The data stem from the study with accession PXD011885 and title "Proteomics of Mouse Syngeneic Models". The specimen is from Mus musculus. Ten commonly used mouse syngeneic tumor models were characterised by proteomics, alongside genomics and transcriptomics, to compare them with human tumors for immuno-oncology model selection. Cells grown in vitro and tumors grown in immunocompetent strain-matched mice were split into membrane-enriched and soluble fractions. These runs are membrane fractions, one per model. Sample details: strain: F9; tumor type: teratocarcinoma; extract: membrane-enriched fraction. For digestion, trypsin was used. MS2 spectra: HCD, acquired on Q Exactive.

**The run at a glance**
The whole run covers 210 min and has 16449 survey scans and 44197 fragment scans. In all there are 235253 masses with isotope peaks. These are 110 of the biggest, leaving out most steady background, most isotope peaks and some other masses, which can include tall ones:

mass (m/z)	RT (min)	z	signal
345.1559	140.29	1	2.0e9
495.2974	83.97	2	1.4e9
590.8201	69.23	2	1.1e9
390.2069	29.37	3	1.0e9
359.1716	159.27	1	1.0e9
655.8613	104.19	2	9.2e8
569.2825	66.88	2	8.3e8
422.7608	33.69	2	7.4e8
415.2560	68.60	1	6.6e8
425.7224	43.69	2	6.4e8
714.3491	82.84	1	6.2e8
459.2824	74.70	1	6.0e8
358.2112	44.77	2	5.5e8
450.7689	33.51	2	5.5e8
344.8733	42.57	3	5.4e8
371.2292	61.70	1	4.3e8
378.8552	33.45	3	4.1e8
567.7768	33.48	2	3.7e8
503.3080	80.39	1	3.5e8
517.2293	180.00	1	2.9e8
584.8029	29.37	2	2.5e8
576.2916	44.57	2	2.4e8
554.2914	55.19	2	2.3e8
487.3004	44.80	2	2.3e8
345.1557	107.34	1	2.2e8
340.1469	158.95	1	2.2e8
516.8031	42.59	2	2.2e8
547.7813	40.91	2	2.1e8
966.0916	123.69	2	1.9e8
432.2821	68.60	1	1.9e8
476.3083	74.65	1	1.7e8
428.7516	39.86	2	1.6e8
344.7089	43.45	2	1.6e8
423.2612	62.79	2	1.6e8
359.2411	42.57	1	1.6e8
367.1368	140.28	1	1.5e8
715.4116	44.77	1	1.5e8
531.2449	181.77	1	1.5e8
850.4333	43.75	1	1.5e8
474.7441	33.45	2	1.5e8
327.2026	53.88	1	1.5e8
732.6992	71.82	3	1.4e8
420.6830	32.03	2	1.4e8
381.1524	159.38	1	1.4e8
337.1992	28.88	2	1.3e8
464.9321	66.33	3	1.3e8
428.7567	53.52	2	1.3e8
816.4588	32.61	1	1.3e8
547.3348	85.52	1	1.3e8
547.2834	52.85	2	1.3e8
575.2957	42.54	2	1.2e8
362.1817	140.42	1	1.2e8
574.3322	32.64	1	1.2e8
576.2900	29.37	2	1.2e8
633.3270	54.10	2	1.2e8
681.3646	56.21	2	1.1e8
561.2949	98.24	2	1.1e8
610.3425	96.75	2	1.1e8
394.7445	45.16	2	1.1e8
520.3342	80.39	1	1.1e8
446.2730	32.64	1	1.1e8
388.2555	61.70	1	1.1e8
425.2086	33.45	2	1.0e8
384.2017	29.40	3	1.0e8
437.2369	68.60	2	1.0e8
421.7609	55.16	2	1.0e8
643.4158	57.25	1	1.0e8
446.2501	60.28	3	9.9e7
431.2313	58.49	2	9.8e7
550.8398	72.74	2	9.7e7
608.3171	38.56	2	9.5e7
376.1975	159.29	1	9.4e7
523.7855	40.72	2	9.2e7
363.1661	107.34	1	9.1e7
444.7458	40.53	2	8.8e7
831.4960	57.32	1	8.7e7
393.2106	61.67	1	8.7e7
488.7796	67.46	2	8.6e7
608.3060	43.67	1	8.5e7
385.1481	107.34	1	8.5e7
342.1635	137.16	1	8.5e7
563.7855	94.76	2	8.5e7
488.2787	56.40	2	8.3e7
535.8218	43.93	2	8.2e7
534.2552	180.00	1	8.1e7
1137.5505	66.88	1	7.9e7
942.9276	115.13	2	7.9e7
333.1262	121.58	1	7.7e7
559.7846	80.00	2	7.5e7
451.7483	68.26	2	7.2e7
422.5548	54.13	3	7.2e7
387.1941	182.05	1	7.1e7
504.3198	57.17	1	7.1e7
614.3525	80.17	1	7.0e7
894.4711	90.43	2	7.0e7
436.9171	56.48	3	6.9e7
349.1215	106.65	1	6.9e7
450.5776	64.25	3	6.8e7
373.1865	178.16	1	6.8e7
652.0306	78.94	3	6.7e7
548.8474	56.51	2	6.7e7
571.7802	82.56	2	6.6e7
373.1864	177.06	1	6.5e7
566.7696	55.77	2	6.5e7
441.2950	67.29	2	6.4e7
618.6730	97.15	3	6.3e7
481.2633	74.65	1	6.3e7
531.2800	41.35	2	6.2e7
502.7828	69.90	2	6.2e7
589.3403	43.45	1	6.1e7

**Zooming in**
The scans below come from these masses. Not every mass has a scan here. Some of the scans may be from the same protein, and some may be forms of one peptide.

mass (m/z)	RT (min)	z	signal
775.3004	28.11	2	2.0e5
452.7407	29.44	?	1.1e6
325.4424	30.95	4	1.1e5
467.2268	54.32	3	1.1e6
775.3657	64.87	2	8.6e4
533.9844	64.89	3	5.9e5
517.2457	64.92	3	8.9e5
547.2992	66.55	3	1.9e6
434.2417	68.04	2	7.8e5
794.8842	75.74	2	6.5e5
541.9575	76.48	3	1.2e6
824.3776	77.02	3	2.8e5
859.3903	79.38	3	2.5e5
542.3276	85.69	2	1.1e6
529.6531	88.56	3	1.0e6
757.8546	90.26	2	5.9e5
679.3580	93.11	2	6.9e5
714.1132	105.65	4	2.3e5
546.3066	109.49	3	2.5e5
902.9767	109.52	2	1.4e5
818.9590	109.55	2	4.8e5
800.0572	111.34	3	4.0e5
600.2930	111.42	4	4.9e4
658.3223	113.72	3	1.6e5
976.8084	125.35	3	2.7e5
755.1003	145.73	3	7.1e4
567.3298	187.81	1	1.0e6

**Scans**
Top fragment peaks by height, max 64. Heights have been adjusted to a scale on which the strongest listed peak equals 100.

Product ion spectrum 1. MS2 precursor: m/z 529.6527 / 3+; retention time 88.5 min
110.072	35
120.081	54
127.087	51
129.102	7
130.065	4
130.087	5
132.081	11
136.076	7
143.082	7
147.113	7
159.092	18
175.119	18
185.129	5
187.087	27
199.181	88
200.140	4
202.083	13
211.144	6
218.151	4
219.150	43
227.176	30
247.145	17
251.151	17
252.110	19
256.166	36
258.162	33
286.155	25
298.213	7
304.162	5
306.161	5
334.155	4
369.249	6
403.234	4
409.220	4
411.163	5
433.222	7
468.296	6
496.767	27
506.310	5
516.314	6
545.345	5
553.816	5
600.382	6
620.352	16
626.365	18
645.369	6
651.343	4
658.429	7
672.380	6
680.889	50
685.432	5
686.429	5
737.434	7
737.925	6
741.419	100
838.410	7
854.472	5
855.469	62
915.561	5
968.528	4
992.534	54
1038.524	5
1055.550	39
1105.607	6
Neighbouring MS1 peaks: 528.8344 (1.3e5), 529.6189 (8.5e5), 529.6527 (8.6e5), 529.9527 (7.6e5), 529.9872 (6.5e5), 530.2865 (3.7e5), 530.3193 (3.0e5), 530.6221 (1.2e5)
Labelled peaks:
175.119 y1 +R
304.162 y2 +E
403.234 y3 +V
516.314 y4 +L
741.419 y6 +PQ
855.469 y7 +N
992.534 y8 +H
496.767 y8^2
1105.607 y9 +L
645.369 y11^2 +AL
680.889 y12^2 +A
737.434 y13^2 +L
227.176 b2 +LL
298.213 b3 +A
369.249 b4 +A
286.155 y2-H2O
626.365 y5-H2O
672.380 y12-NH3^2
199.181 a2
143.082 int AA
185.129 int LA
251.151 int LH
252.110 int HN
256.166 int LAA
110.072 imm. H
First choice: LLAALLHNPQLVER
Estimated probability: 99%
Apparently also in the isolation window: VWFVSNIDGTHIAK (3+), giving y1 147.113, y2 218.151, b3 433.222, y4 468.296, y8 854.472, y10 1055.550

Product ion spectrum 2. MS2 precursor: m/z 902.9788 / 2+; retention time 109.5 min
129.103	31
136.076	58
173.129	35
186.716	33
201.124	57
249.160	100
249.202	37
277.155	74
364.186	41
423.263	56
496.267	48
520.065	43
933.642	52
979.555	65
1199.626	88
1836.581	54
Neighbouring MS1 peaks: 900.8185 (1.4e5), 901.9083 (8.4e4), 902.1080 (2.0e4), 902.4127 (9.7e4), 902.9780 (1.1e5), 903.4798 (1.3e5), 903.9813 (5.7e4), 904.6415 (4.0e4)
Labelled peaks:
423.263 y3 +YIK
979.555 y9
1199.626 y11 +GY
277.155 b2 +LY
364.186 b3 +S
129.103 y1-H2O
249.160 a2
173.129 int SL-CO
201.124 int SL
136.076 imm. Y
First choice: LYSLEGYGTDAVIYIK
Estimated probability: 90%

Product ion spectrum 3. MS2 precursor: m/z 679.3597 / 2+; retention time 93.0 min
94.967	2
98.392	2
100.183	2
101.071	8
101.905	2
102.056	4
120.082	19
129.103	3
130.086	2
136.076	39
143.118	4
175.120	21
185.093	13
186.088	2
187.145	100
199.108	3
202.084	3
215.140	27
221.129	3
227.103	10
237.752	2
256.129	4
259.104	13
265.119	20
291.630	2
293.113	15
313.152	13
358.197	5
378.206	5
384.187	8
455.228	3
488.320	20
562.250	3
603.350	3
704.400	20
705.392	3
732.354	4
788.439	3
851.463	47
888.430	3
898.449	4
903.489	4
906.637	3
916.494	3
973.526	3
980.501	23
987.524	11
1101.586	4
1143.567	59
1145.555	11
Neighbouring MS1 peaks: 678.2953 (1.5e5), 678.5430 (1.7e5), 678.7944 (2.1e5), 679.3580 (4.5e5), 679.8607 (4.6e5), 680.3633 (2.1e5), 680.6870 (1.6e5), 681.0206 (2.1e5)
Labelled peaks:
175.120 y1 +R
488.320 y4 +TVI
603.350 y5 +D
704.400 y6 +T
851.463 y7 +F
980.501 y8 +E
1143.567 y9 +Y
215.140 b2 +TI
378.206 b3 +Y
187.145 a2
265.119 int YE-CO
293.113 int YE
102.056 imm. E
120.082 imm. F
136.076 imm. Y
First choice: TIYEFTDTVIR
Estimated probability: 99%

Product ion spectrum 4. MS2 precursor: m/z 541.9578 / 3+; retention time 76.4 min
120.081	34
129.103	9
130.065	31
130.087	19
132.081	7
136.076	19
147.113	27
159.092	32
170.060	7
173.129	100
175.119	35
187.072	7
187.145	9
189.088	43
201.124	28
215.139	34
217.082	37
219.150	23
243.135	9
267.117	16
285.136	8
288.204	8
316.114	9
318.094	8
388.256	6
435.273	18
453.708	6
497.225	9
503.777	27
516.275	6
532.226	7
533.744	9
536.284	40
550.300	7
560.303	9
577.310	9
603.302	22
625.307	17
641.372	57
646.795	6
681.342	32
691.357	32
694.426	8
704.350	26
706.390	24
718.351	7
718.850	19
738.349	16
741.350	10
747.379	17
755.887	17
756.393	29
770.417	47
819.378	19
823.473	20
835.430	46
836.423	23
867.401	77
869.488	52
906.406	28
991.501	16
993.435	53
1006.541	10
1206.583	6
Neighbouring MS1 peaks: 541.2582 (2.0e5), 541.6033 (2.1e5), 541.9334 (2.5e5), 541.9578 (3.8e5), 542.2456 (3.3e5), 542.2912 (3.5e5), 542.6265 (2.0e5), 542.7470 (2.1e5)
Labelled peaks:
175.119 y1 +R
641.372 y5
770.417 y6 +E
869.488 y7 +V
1006.541 y8 +H
503.777 y8^2
577.310 y9^2 +F
691.357 y11^2 +EV
755.887 y12^2 +E
243.135 b2 +IE
747.379 y12-NH3^2
836.423 b7-H2O
215.139 a2
536.284 precursor-NH3^3
120.081 imm. F
756.393 y12^2 isotope
First choice: IEEVFHVEPQLQR
Estimated probability: 99%
Apparently also in the isolation window: SEGEMDFLR (2+), giving b2 217.082, y2 288.204, y3 435.273, y4 550.300, y5 681.342, y7 867.401

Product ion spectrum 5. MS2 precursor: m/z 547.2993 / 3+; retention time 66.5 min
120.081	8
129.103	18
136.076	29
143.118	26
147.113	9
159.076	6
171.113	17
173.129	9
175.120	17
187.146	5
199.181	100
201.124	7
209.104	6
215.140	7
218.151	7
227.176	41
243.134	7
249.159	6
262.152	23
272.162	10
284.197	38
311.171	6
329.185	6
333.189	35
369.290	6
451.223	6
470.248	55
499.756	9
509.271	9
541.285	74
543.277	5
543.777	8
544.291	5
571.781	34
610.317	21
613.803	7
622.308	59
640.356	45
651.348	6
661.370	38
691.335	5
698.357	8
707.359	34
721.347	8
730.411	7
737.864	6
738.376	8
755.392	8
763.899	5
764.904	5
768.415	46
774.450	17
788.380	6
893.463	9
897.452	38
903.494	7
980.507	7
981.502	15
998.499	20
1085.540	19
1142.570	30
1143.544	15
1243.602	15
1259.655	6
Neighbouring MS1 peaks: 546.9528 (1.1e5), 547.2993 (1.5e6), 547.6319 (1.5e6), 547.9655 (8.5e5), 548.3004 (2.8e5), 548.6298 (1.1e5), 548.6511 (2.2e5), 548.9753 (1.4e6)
Labelled peaks:
175.120 y1 +R
262.152 y2 +S
333.189 y3 +A
470.248 y4 +H
541.285 y5 +A
640.356 y6 +V
768.415 y7 +Q
897.452 y8 +E
998.499 y9 +T
499.756 y9^2
1085.540 y10 +S
543.277 y10^2
1142.570 y11 +G
571.781 y11^2
1243.602 y12 +T
622.308 y12^2
707.359 y14^2 +GL
763.899 y15^2 +L
227.176 b2 +LL
284.197 b3 +G
698.357 y14-H2O^2
755.392 y15-NH3^2
199.181 a2
143.118 int LG-CO
159.076 int TG
171.113 int LG
187.146 int LT-CO
209.104 int AH
215.140 int LT
272.162 int GLT
329.185 int GLTG
First choice: LLGLTGSTEQVAHASR
Estimated probability: 99%

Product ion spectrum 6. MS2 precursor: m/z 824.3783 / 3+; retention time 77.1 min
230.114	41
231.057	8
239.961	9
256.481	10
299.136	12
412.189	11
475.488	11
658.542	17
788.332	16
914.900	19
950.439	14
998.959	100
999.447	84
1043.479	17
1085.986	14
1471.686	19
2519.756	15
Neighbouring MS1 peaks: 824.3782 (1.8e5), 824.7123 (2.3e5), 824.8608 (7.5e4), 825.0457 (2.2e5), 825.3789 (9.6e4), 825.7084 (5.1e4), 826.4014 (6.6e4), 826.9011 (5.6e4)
Labelled peaks:
788.332 y6
1471.686 y12
914.900 y17^2
950.439 y18^2 +A
998.959 y19^2 +P
1085.986 y21^2 +SS
230.114 b3 +SAA
First choice: SAAASSPAGGGGEAQELLEHC[+57.0215]GVC[+57.0215]R
Estimated probability: 90%

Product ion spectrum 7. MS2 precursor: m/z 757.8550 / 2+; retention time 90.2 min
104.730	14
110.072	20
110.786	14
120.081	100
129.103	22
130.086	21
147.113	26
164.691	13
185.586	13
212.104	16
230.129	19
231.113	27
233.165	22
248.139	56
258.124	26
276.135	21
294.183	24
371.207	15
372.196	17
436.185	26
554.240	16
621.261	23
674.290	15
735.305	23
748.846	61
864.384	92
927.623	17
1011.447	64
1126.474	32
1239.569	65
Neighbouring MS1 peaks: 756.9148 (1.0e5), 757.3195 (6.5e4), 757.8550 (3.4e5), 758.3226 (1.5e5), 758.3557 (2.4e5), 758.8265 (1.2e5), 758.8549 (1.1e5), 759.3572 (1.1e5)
Labelled peaks:
147.113 y1 +K
436.185 y3 +C[+57.0215]E
621.261 y5 +NA
864.384 y8 +GSV
1011.447 y9 +F
1126.474 y10 +D
276.135 b2 +QF
1239.569 b11
129.103 y1-H2O
130.086 y1-NH3
258.124 b2-H2O
371.207 b3-H2O
372.196 b3-NH3
248.139 a2
748.846 precursor-H2O^2
120.081 imm. F
First choice: QFLDFGSVNAC[+57.0215]EK
Estimated probability: 99%

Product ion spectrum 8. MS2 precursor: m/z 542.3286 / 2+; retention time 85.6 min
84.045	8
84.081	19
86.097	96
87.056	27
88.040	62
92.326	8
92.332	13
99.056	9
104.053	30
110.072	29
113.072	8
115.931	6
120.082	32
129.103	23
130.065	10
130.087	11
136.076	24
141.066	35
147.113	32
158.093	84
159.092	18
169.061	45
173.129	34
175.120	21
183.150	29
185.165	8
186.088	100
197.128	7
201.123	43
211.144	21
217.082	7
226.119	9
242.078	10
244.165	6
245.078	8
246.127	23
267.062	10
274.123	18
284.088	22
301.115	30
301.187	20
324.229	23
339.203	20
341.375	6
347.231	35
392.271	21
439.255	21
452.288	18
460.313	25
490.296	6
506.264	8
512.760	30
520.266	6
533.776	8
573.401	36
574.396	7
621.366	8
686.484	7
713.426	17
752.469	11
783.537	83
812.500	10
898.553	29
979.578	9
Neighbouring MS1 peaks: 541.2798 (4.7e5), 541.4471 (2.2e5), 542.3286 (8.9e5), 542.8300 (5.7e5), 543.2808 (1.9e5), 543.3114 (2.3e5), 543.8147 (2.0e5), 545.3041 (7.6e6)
Labelled peaks:
147.113 y1 +K
347.231 y3 +SL
460.313 y4 +I
573.401 y5 +L
686.484 y6 +I
783.537 y7 +P
392.271 y7^2
186.088 b2 +NA
301.115 b3 +D
129.103 y1-H2O
130.087 y1-NH3
169.061 b2-NH3
284.088 b3-NH3
87.056 a1
158.093 a2
173.129 int IS-CO
183.150 int PI-CO
201.123 int IS
211.144 int PI
324.229 int PIL
439.255 int DPIL
84.081 imm. K-NH3
86.097 imm. L/I
88.040 imm. D
First choice: NADPILISLK
Estimated probability: 99%

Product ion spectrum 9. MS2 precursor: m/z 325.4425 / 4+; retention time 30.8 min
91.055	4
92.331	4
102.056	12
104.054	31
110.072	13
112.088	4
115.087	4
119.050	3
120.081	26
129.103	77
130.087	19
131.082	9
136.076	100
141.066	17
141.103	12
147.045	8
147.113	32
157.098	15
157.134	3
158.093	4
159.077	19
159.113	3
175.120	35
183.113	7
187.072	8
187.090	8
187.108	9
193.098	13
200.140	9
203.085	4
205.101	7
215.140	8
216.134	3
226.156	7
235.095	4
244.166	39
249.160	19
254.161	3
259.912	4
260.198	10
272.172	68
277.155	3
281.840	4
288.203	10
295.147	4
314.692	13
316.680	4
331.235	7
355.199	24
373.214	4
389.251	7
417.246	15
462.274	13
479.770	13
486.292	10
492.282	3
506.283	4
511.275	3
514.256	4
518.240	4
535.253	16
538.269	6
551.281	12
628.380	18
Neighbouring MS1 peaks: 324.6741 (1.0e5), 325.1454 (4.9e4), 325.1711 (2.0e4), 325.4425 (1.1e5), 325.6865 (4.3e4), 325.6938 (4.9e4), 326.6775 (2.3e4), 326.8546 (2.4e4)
Labelled peaks:
147.113 y1 +K
389.251 y3 +NK
628.380 y6 +PAA
314.692 y6^2
281.840 y8^3 +SK
479.770 y9^2 +D
129.103 y1-H2O
130.087 y1-NH3
200.140 a2
First choice: NILDSKPAANKK
Estimated probability: 90%

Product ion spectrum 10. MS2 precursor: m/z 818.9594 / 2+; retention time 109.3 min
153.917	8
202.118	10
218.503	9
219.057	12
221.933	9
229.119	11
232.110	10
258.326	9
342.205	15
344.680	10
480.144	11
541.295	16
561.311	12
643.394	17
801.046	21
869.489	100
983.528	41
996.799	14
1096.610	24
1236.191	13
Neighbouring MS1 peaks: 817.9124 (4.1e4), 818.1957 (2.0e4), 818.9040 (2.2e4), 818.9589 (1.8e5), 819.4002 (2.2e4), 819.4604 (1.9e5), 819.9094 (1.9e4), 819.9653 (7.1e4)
Labelled peaks:
643.394 y6
869.489 y8 +PE
983.528 y9 +N
1096.610 y10 +L
229.119 b2 +ID
342.205 b3 +I
541.295 b5 +AQ
First choice: IDIAQLNPEALGNIR
Estimated probability: 90%

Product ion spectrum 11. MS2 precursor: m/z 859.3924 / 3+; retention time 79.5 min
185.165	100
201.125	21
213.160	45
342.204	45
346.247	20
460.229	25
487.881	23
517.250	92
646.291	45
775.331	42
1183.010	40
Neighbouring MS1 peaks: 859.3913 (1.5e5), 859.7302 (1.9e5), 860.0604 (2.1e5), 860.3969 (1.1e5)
Labelled peaks:
460.229 y6
517.250 y7 +G
646.291 y8 +E
775.331 y9 +E
213.160 b2 +VI
342.204 b3 +E
185.165 a2
201.125 int SI
First choice: VIEVEESIKEEEEEEEEGGGGGGR
Estimated probability: 90%

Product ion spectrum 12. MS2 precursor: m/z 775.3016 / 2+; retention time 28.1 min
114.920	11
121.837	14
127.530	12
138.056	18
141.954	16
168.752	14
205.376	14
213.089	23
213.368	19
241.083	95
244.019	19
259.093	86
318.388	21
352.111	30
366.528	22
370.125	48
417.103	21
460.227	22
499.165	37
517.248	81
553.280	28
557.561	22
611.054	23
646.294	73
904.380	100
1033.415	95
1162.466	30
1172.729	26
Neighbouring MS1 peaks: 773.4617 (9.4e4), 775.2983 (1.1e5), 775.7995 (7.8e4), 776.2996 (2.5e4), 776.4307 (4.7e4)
Relative to scan 11, the neutral mass is about 1026.57 Da lighter. Recurring here: that scan's y6, y7 and y8.
Labelled peaks:
460.227 y6
517.248 y7 +G
646.294 y8 +E
904.380 y10 +EE
1033.415 y11 +E
1162.466 y12 +E
259.093 b2 +EE
241.083 b2-H2O
370.125 b3-H2O
499.165 b4-H2O
First choice: EEEEEEEEGGGGGGR
Estimated probability: 99%

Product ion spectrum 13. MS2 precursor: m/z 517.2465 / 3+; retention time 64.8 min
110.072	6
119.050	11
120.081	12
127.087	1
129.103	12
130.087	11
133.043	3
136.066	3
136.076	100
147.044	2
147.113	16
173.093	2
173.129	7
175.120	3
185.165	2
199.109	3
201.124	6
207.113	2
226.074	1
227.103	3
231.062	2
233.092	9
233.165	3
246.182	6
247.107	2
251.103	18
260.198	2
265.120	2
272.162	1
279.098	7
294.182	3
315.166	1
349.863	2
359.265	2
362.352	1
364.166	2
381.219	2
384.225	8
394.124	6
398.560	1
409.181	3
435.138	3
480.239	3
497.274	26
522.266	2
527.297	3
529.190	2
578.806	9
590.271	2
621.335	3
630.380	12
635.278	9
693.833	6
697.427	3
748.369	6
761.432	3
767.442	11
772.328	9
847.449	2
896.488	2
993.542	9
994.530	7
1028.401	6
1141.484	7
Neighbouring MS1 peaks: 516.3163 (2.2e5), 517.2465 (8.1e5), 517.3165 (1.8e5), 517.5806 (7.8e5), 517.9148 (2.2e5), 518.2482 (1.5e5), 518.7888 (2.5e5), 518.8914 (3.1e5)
Labelled peaks:
147.113 y1 +K
246.182 y2 +V
359.265 y3 +I
630.380 y6 +GVD
767.442 y7 +H
384.225 y7^2
896.488 y8 +E
993.542 y9 +P
497.274 y9^2
578.806 y10^2 +Y
693.833 y12^2 +DD
279.098 b2 +YD
394.124 b3 +D
129.103 y1-H2O
130.087 y1-NH3
251.103 a2
199.109 int PE-CO
227.103 int PE
231.062 int DD
409.181 int HGVD
635.278 int PEHGVD
110.072 imm. H
136.076 imm. Y
First choice: YDDYPEHGVDIVK
Estimated probability: 99%

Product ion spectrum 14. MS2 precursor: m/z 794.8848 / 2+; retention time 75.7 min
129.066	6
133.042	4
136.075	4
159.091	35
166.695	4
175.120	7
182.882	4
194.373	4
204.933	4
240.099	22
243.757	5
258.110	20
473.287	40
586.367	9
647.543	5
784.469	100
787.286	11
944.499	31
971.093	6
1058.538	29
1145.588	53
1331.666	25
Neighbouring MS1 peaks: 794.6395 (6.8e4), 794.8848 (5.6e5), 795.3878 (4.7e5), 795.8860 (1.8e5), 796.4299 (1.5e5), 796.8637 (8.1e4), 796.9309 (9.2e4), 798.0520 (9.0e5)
Labelled peaks:
175.120 y1 +R
473.287 y4 +GQI
586.367 y5 +I
784.469 y7 +PT
944.499 y8 +C[+57.0215]
1058.538 y9 +N
1145.588 y10 +S
1331.666 y11 +W
258.110 b2 +EQ
240.099 b2-H2O
787.286 b6-H2O
133.042 imm. C(cam)
159.091 imm. W
First choice: EQWSNC[+57.0215]PTIGQIR
Estimated probability: 99%

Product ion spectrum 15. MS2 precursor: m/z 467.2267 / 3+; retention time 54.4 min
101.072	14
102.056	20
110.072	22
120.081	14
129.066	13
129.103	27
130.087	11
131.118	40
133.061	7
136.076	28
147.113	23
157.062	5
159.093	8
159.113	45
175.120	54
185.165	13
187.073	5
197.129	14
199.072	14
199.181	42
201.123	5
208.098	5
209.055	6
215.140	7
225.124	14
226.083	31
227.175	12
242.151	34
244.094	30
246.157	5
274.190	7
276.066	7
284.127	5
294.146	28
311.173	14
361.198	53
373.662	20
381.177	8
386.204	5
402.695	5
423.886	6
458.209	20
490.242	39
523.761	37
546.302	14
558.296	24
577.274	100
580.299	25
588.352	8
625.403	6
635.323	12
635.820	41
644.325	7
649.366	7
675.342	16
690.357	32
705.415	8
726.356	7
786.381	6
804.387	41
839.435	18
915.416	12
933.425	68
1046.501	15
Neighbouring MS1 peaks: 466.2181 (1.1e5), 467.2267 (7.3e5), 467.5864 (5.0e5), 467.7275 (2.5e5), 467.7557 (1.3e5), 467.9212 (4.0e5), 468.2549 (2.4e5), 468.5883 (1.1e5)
Labelled peaks:
175.120 y1 +R
361.198 y2 +W
490.242 y3 +E
577.274 y4 +S
201.123 b2 +TV
786.381 y7-H2O
102.056 imm. E
136.076 imm. Y
159.093 imm. W
First choice: TVMYTAVGSEWR
Estimated probability: 90%
Apparently also in the isolation window: LQLLEEENKER (3+), giving b2 242.151, y4 546.302, y5 675.342, y6 804.387, y7 933.425

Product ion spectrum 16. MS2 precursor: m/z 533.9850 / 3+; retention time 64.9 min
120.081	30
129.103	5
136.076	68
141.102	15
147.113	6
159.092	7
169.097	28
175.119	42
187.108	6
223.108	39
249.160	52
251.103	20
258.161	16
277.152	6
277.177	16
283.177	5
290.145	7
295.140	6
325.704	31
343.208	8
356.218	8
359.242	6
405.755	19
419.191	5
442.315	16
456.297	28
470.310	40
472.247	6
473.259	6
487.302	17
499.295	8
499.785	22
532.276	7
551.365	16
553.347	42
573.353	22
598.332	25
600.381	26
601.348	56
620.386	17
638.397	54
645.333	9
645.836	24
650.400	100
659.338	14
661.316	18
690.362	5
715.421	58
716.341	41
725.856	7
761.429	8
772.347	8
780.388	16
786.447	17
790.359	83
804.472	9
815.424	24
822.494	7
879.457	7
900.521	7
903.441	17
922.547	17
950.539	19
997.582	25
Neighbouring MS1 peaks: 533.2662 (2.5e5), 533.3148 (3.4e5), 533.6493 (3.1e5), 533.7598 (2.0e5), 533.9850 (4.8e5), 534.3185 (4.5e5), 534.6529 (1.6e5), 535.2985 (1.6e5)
Labelled peaks:
175.119 y1 +R
359.242 y3 +AL
456.297 y4 +P
553.347 y5 +P
277.177 y5^2
650.400 y6 +P
325.704 y6^2
551.365 b5
638.397 b6 +S
822.494 b8 +PS
950.539 b9 +Q
761.429 y7-NH3
473.259 y9-NH3^2
620.386 b6-H2O
804.472 b8-H2O
922.547 a9
First choice: RPLIASPSQPPPALR
Estimated probability: 99%

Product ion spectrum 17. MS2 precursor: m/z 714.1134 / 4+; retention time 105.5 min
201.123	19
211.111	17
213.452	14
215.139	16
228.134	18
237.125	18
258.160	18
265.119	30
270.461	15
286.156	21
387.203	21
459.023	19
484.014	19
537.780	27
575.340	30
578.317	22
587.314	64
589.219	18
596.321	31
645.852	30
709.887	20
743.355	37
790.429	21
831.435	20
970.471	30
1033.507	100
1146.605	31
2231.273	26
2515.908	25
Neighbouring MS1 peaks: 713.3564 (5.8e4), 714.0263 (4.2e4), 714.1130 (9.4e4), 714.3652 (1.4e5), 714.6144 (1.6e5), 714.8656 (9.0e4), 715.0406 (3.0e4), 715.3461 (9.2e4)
Labelled peaks:
575.340 y5
1033.507 y9
1146.605 y10 +I
596.321 b11^2
645.852 b12^2 +V
709.887 b13^2 +Q
211.111 b2-H2O
537.780 b10-H2O^2
587.314 b11-H2O^2
201.123 a2
228.134 int VQ
First choice: EVVKHPSVESVVQC[+57.0215]EIDEDVIEVSK
Estimated probability: 90%

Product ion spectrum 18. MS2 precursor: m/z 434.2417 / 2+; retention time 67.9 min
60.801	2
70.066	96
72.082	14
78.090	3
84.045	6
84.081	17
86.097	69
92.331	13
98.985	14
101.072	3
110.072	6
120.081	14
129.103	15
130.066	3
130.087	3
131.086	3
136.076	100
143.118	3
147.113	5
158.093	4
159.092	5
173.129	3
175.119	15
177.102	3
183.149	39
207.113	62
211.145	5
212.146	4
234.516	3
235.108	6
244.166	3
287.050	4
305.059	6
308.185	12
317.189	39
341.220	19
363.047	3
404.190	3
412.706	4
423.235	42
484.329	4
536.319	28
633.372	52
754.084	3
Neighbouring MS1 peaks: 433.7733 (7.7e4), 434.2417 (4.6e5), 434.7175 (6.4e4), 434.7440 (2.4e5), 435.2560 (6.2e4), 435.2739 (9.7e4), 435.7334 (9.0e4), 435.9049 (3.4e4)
Labelled peaks:
175.119 y1 +R
423.235 y3 +TF
536.319 y4 +L
633.372 y5 +P
317.189 y5^2
235.108 b2 +YA
158.093 y1-NH3
308.185 y5-H2O^2
207.113 a2
183.149 int PL-CO
211.145 int PL
70.066 imm. P
86.097 imm. L/I
120.081 imm. F
136.076 imm. Y
First choice: YAPLTFR
Estimated probability: 90%

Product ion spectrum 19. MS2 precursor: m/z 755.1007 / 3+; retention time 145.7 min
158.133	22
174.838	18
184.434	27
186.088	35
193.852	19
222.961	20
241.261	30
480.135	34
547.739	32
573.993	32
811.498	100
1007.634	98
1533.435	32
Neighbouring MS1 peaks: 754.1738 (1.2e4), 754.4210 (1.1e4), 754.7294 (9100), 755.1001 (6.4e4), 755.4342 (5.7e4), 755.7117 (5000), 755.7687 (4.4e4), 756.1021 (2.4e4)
Labelled peaks:
811.498 y8
1007.634 y10 +PV
186.088 b2 +GQ
First choice: GQVSEMAVLLIDPVPQIAALAK
Estimated probability: 60%

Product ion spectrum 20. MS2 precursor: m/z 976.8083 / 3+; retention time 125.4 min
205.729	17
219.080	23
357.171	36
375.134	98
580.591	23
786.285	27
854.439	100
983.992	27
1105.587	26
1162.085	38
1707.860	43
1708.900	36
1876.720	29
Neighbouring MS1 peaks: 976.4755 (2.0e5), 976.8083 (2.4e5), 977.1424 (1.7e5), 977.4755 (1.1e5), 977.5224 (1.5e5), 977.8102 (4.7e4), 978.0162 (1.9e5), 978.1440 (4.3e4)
Labelled peaks:
1707.860 y15
854.439 y15^2
983.992 y18^2 +TGT
1162.085 y21^2 +DLQ
375.134 b3 +DMQ
219.080 a2
First choice: DMQMVDLQTGTPWESVTFTALGTDRK with an M+1 precursor
Estimated probability: 60%

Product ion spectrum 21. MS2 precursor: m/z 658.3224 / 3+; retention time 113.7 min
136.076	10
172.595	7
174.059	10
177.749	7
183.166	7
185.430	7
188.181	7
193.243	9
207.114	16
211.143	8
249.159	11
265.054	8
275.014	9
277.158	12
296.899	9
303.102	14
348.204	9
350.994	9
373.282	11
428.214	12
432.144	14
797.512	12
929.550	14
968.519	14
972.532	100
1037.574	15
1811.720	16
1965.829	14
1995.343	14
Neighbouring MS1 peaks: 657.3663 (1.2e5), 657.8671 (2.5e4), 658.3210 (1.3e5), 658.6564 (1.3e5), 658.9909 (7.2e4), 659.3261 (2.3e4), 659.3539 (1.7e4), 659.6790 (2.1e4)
Labelled peaks:
972.532 y10
174.059 b1 +[+42.0106]-M
303.102 b2 +E
432.144 b3 +E
First choice: [+42.0106]-MEEAEGVAAAPGPASGLAFR
Estimated probability: 60%

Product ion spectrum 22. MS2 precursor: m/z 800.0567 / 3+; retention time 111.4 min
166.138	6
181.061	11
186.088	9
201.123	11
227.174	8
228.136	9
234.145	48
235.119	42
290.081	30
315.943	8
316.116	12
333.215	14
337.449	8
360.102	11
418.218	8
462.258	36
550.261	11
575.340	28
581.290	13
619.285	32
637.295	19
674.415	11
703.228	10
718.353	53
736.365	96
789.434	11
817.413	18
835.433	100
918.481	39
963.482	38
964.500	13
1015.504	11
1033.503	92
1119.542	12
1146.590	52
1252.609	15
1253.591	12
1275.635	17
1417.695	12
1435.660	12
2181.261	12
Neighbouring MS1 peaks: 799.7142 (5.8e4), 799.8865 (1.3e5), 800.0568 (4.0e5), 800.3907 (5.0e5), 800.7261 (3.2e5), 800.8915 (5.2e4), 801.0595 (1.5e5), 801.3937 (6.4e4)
Against scan 17, the neutral mass is about 455.28 Da lighter. The peaks in common include that scan's y5, y9 and y10. Shifted by that mass, divided by the ion's charge: scan 17's b12^2 to 418.218 (b8^2 here).
Labelled peaks:
234.145 y2 +SK
333.215 y3 +V
462.258 y4 +E
575.340 y5 +I
674.415 y6 +V
789.434 y7 +D
918.481 y8 +E
1033.503 y9 +D
1146.590 y10 +I
1275.635 y11 +E
1435.660 y12 +C[+57.0215]
235.119 b2 +HP
550.261 b5 +SVE
637.295 b6 +S
736.365 b7 +V
835.433 b8 +V
418.218 b8^2
963.482 b9 +Q
1015.504 y9-H2O
619.285 b6-H2O
718.353 b7-H2O
817.413 b8-H2O
228.136 int VQ
290.081 int C[+57.0215]E
360.102 int DED
First choice: HPSVESVVQC[+57.0215]EIDEDVIEVSK
Estimated probability: 99%

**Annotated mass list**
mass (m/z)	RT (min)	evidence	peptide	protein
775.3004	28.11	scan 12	EEEEEEEEGGGGGGR	Cdca8
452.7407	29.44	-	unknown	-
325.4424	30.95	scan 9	NILDSKPAANKK	Coro1c
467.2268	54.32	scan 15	TVMYTAVGSEWR	Bcs1l
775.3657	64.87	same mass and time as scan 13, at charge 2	YDDYPEHGVDIVK	Uhrf1
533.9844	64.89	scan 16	RPLIASPSQPPPALR	Uhrf1
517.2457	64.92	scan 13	YDDYPEHGVDIVK	Uhrf1
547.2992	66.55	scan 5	LLGLTGSTEQVAHASR	Sco2
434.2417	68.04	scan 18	YAPLTFR	Vti1b
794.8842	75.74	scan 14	EQWSNC[+57.0215]PTIGQIR	Ctsb
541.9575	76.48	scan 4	IEEVFHVEPQLQR	Uhrf1
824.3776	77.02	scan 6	SAAASSPAGGGGEAQELLEHC[+57.0215]GVC[+57.0215]R	Trim28
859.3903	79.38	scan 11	VIEVEESIKEEEEEEEEGGGGGGR	Cdca8
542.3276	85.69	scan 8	NADPILISLK	Coro1c
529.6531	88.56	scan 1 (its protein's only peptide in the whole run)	LLAALLHNPQLVER	Ncbp2as2 (rests on one peptide)
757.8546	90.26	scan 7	QFLDFGSVNAC[+57.0215]EK	Pdk1
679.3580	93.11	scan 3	TIYEFTDTVIR	Pdk1
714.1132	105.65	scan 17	EVVKHPSVESVVQC[+57.0215]EIDEDVIEVSK	Srm
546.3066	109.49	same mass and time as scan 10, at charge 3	IDIAQLNPEALGNIR	Cdca8
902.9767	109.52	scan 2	LYSLEGYGTDAVIYIK	Pdk1
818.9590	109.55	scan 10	IDIAQLNPEALGNIR	Cdca8
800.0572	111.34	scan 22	HPSVESVVQC[+57.0215]EIDEDVIEVSK	Srm
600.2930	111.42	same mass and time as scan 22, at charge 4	HPSVESVVQC[+57.0215]EIDEDVIEVSK	Srm
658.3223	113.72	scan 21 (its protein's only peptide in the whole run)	[+42.0106]-MEEAEGVAAAPGPASGLAFR (uncertain)	Retreg3, if the peptide is right (rests on one peptide)
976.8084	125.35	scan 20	DMQMVDLQTGTPWESVTFTALGTDRK with an M+1 precursor (uncertain)	Bcs1l, if the peptide is right
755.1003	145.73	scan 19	GQVSEMAVLLIDPVPQIAALAK (uncertain)	Ncapd2, if the peptide is right
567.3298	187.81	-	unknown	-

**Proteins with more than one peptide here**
- Scans 2, 3 and 7: 3 peptides of [Pyruvate dehydrogenase (acetyl-transferring)] kinase isozyme 1, mitochondrial (Pdk1, Q8BFP9). These scans cover residues 61-73, 134-144 and 373-388 of its 434 residues.
- Scans 4, 13 and 16: 3 peptides of E3 ubiquitin-protein ligase UHRF1 (Uhrf1, Q8VDF2). These scans cover residues 32-44, 184-196 and 284-298 of its 782 residues.
- Scans 8 and 9: 2 peptides of Coronin-1C (Coro1c, Q9WUM4). These scans cover residues 382-391 and 408-419 of its 474 residues.
- Scans 10, 11 and 12: 3 peptides of Borealin (Cdca8, Q8BHX3). These scans cover residues 116-139 and 258-272 of its 289 residues.
- Scans 17 and 22: 2 peptides of Spermidine synthase (Srm, Q64674). These scans cover residues 110-134 of its 302 residues.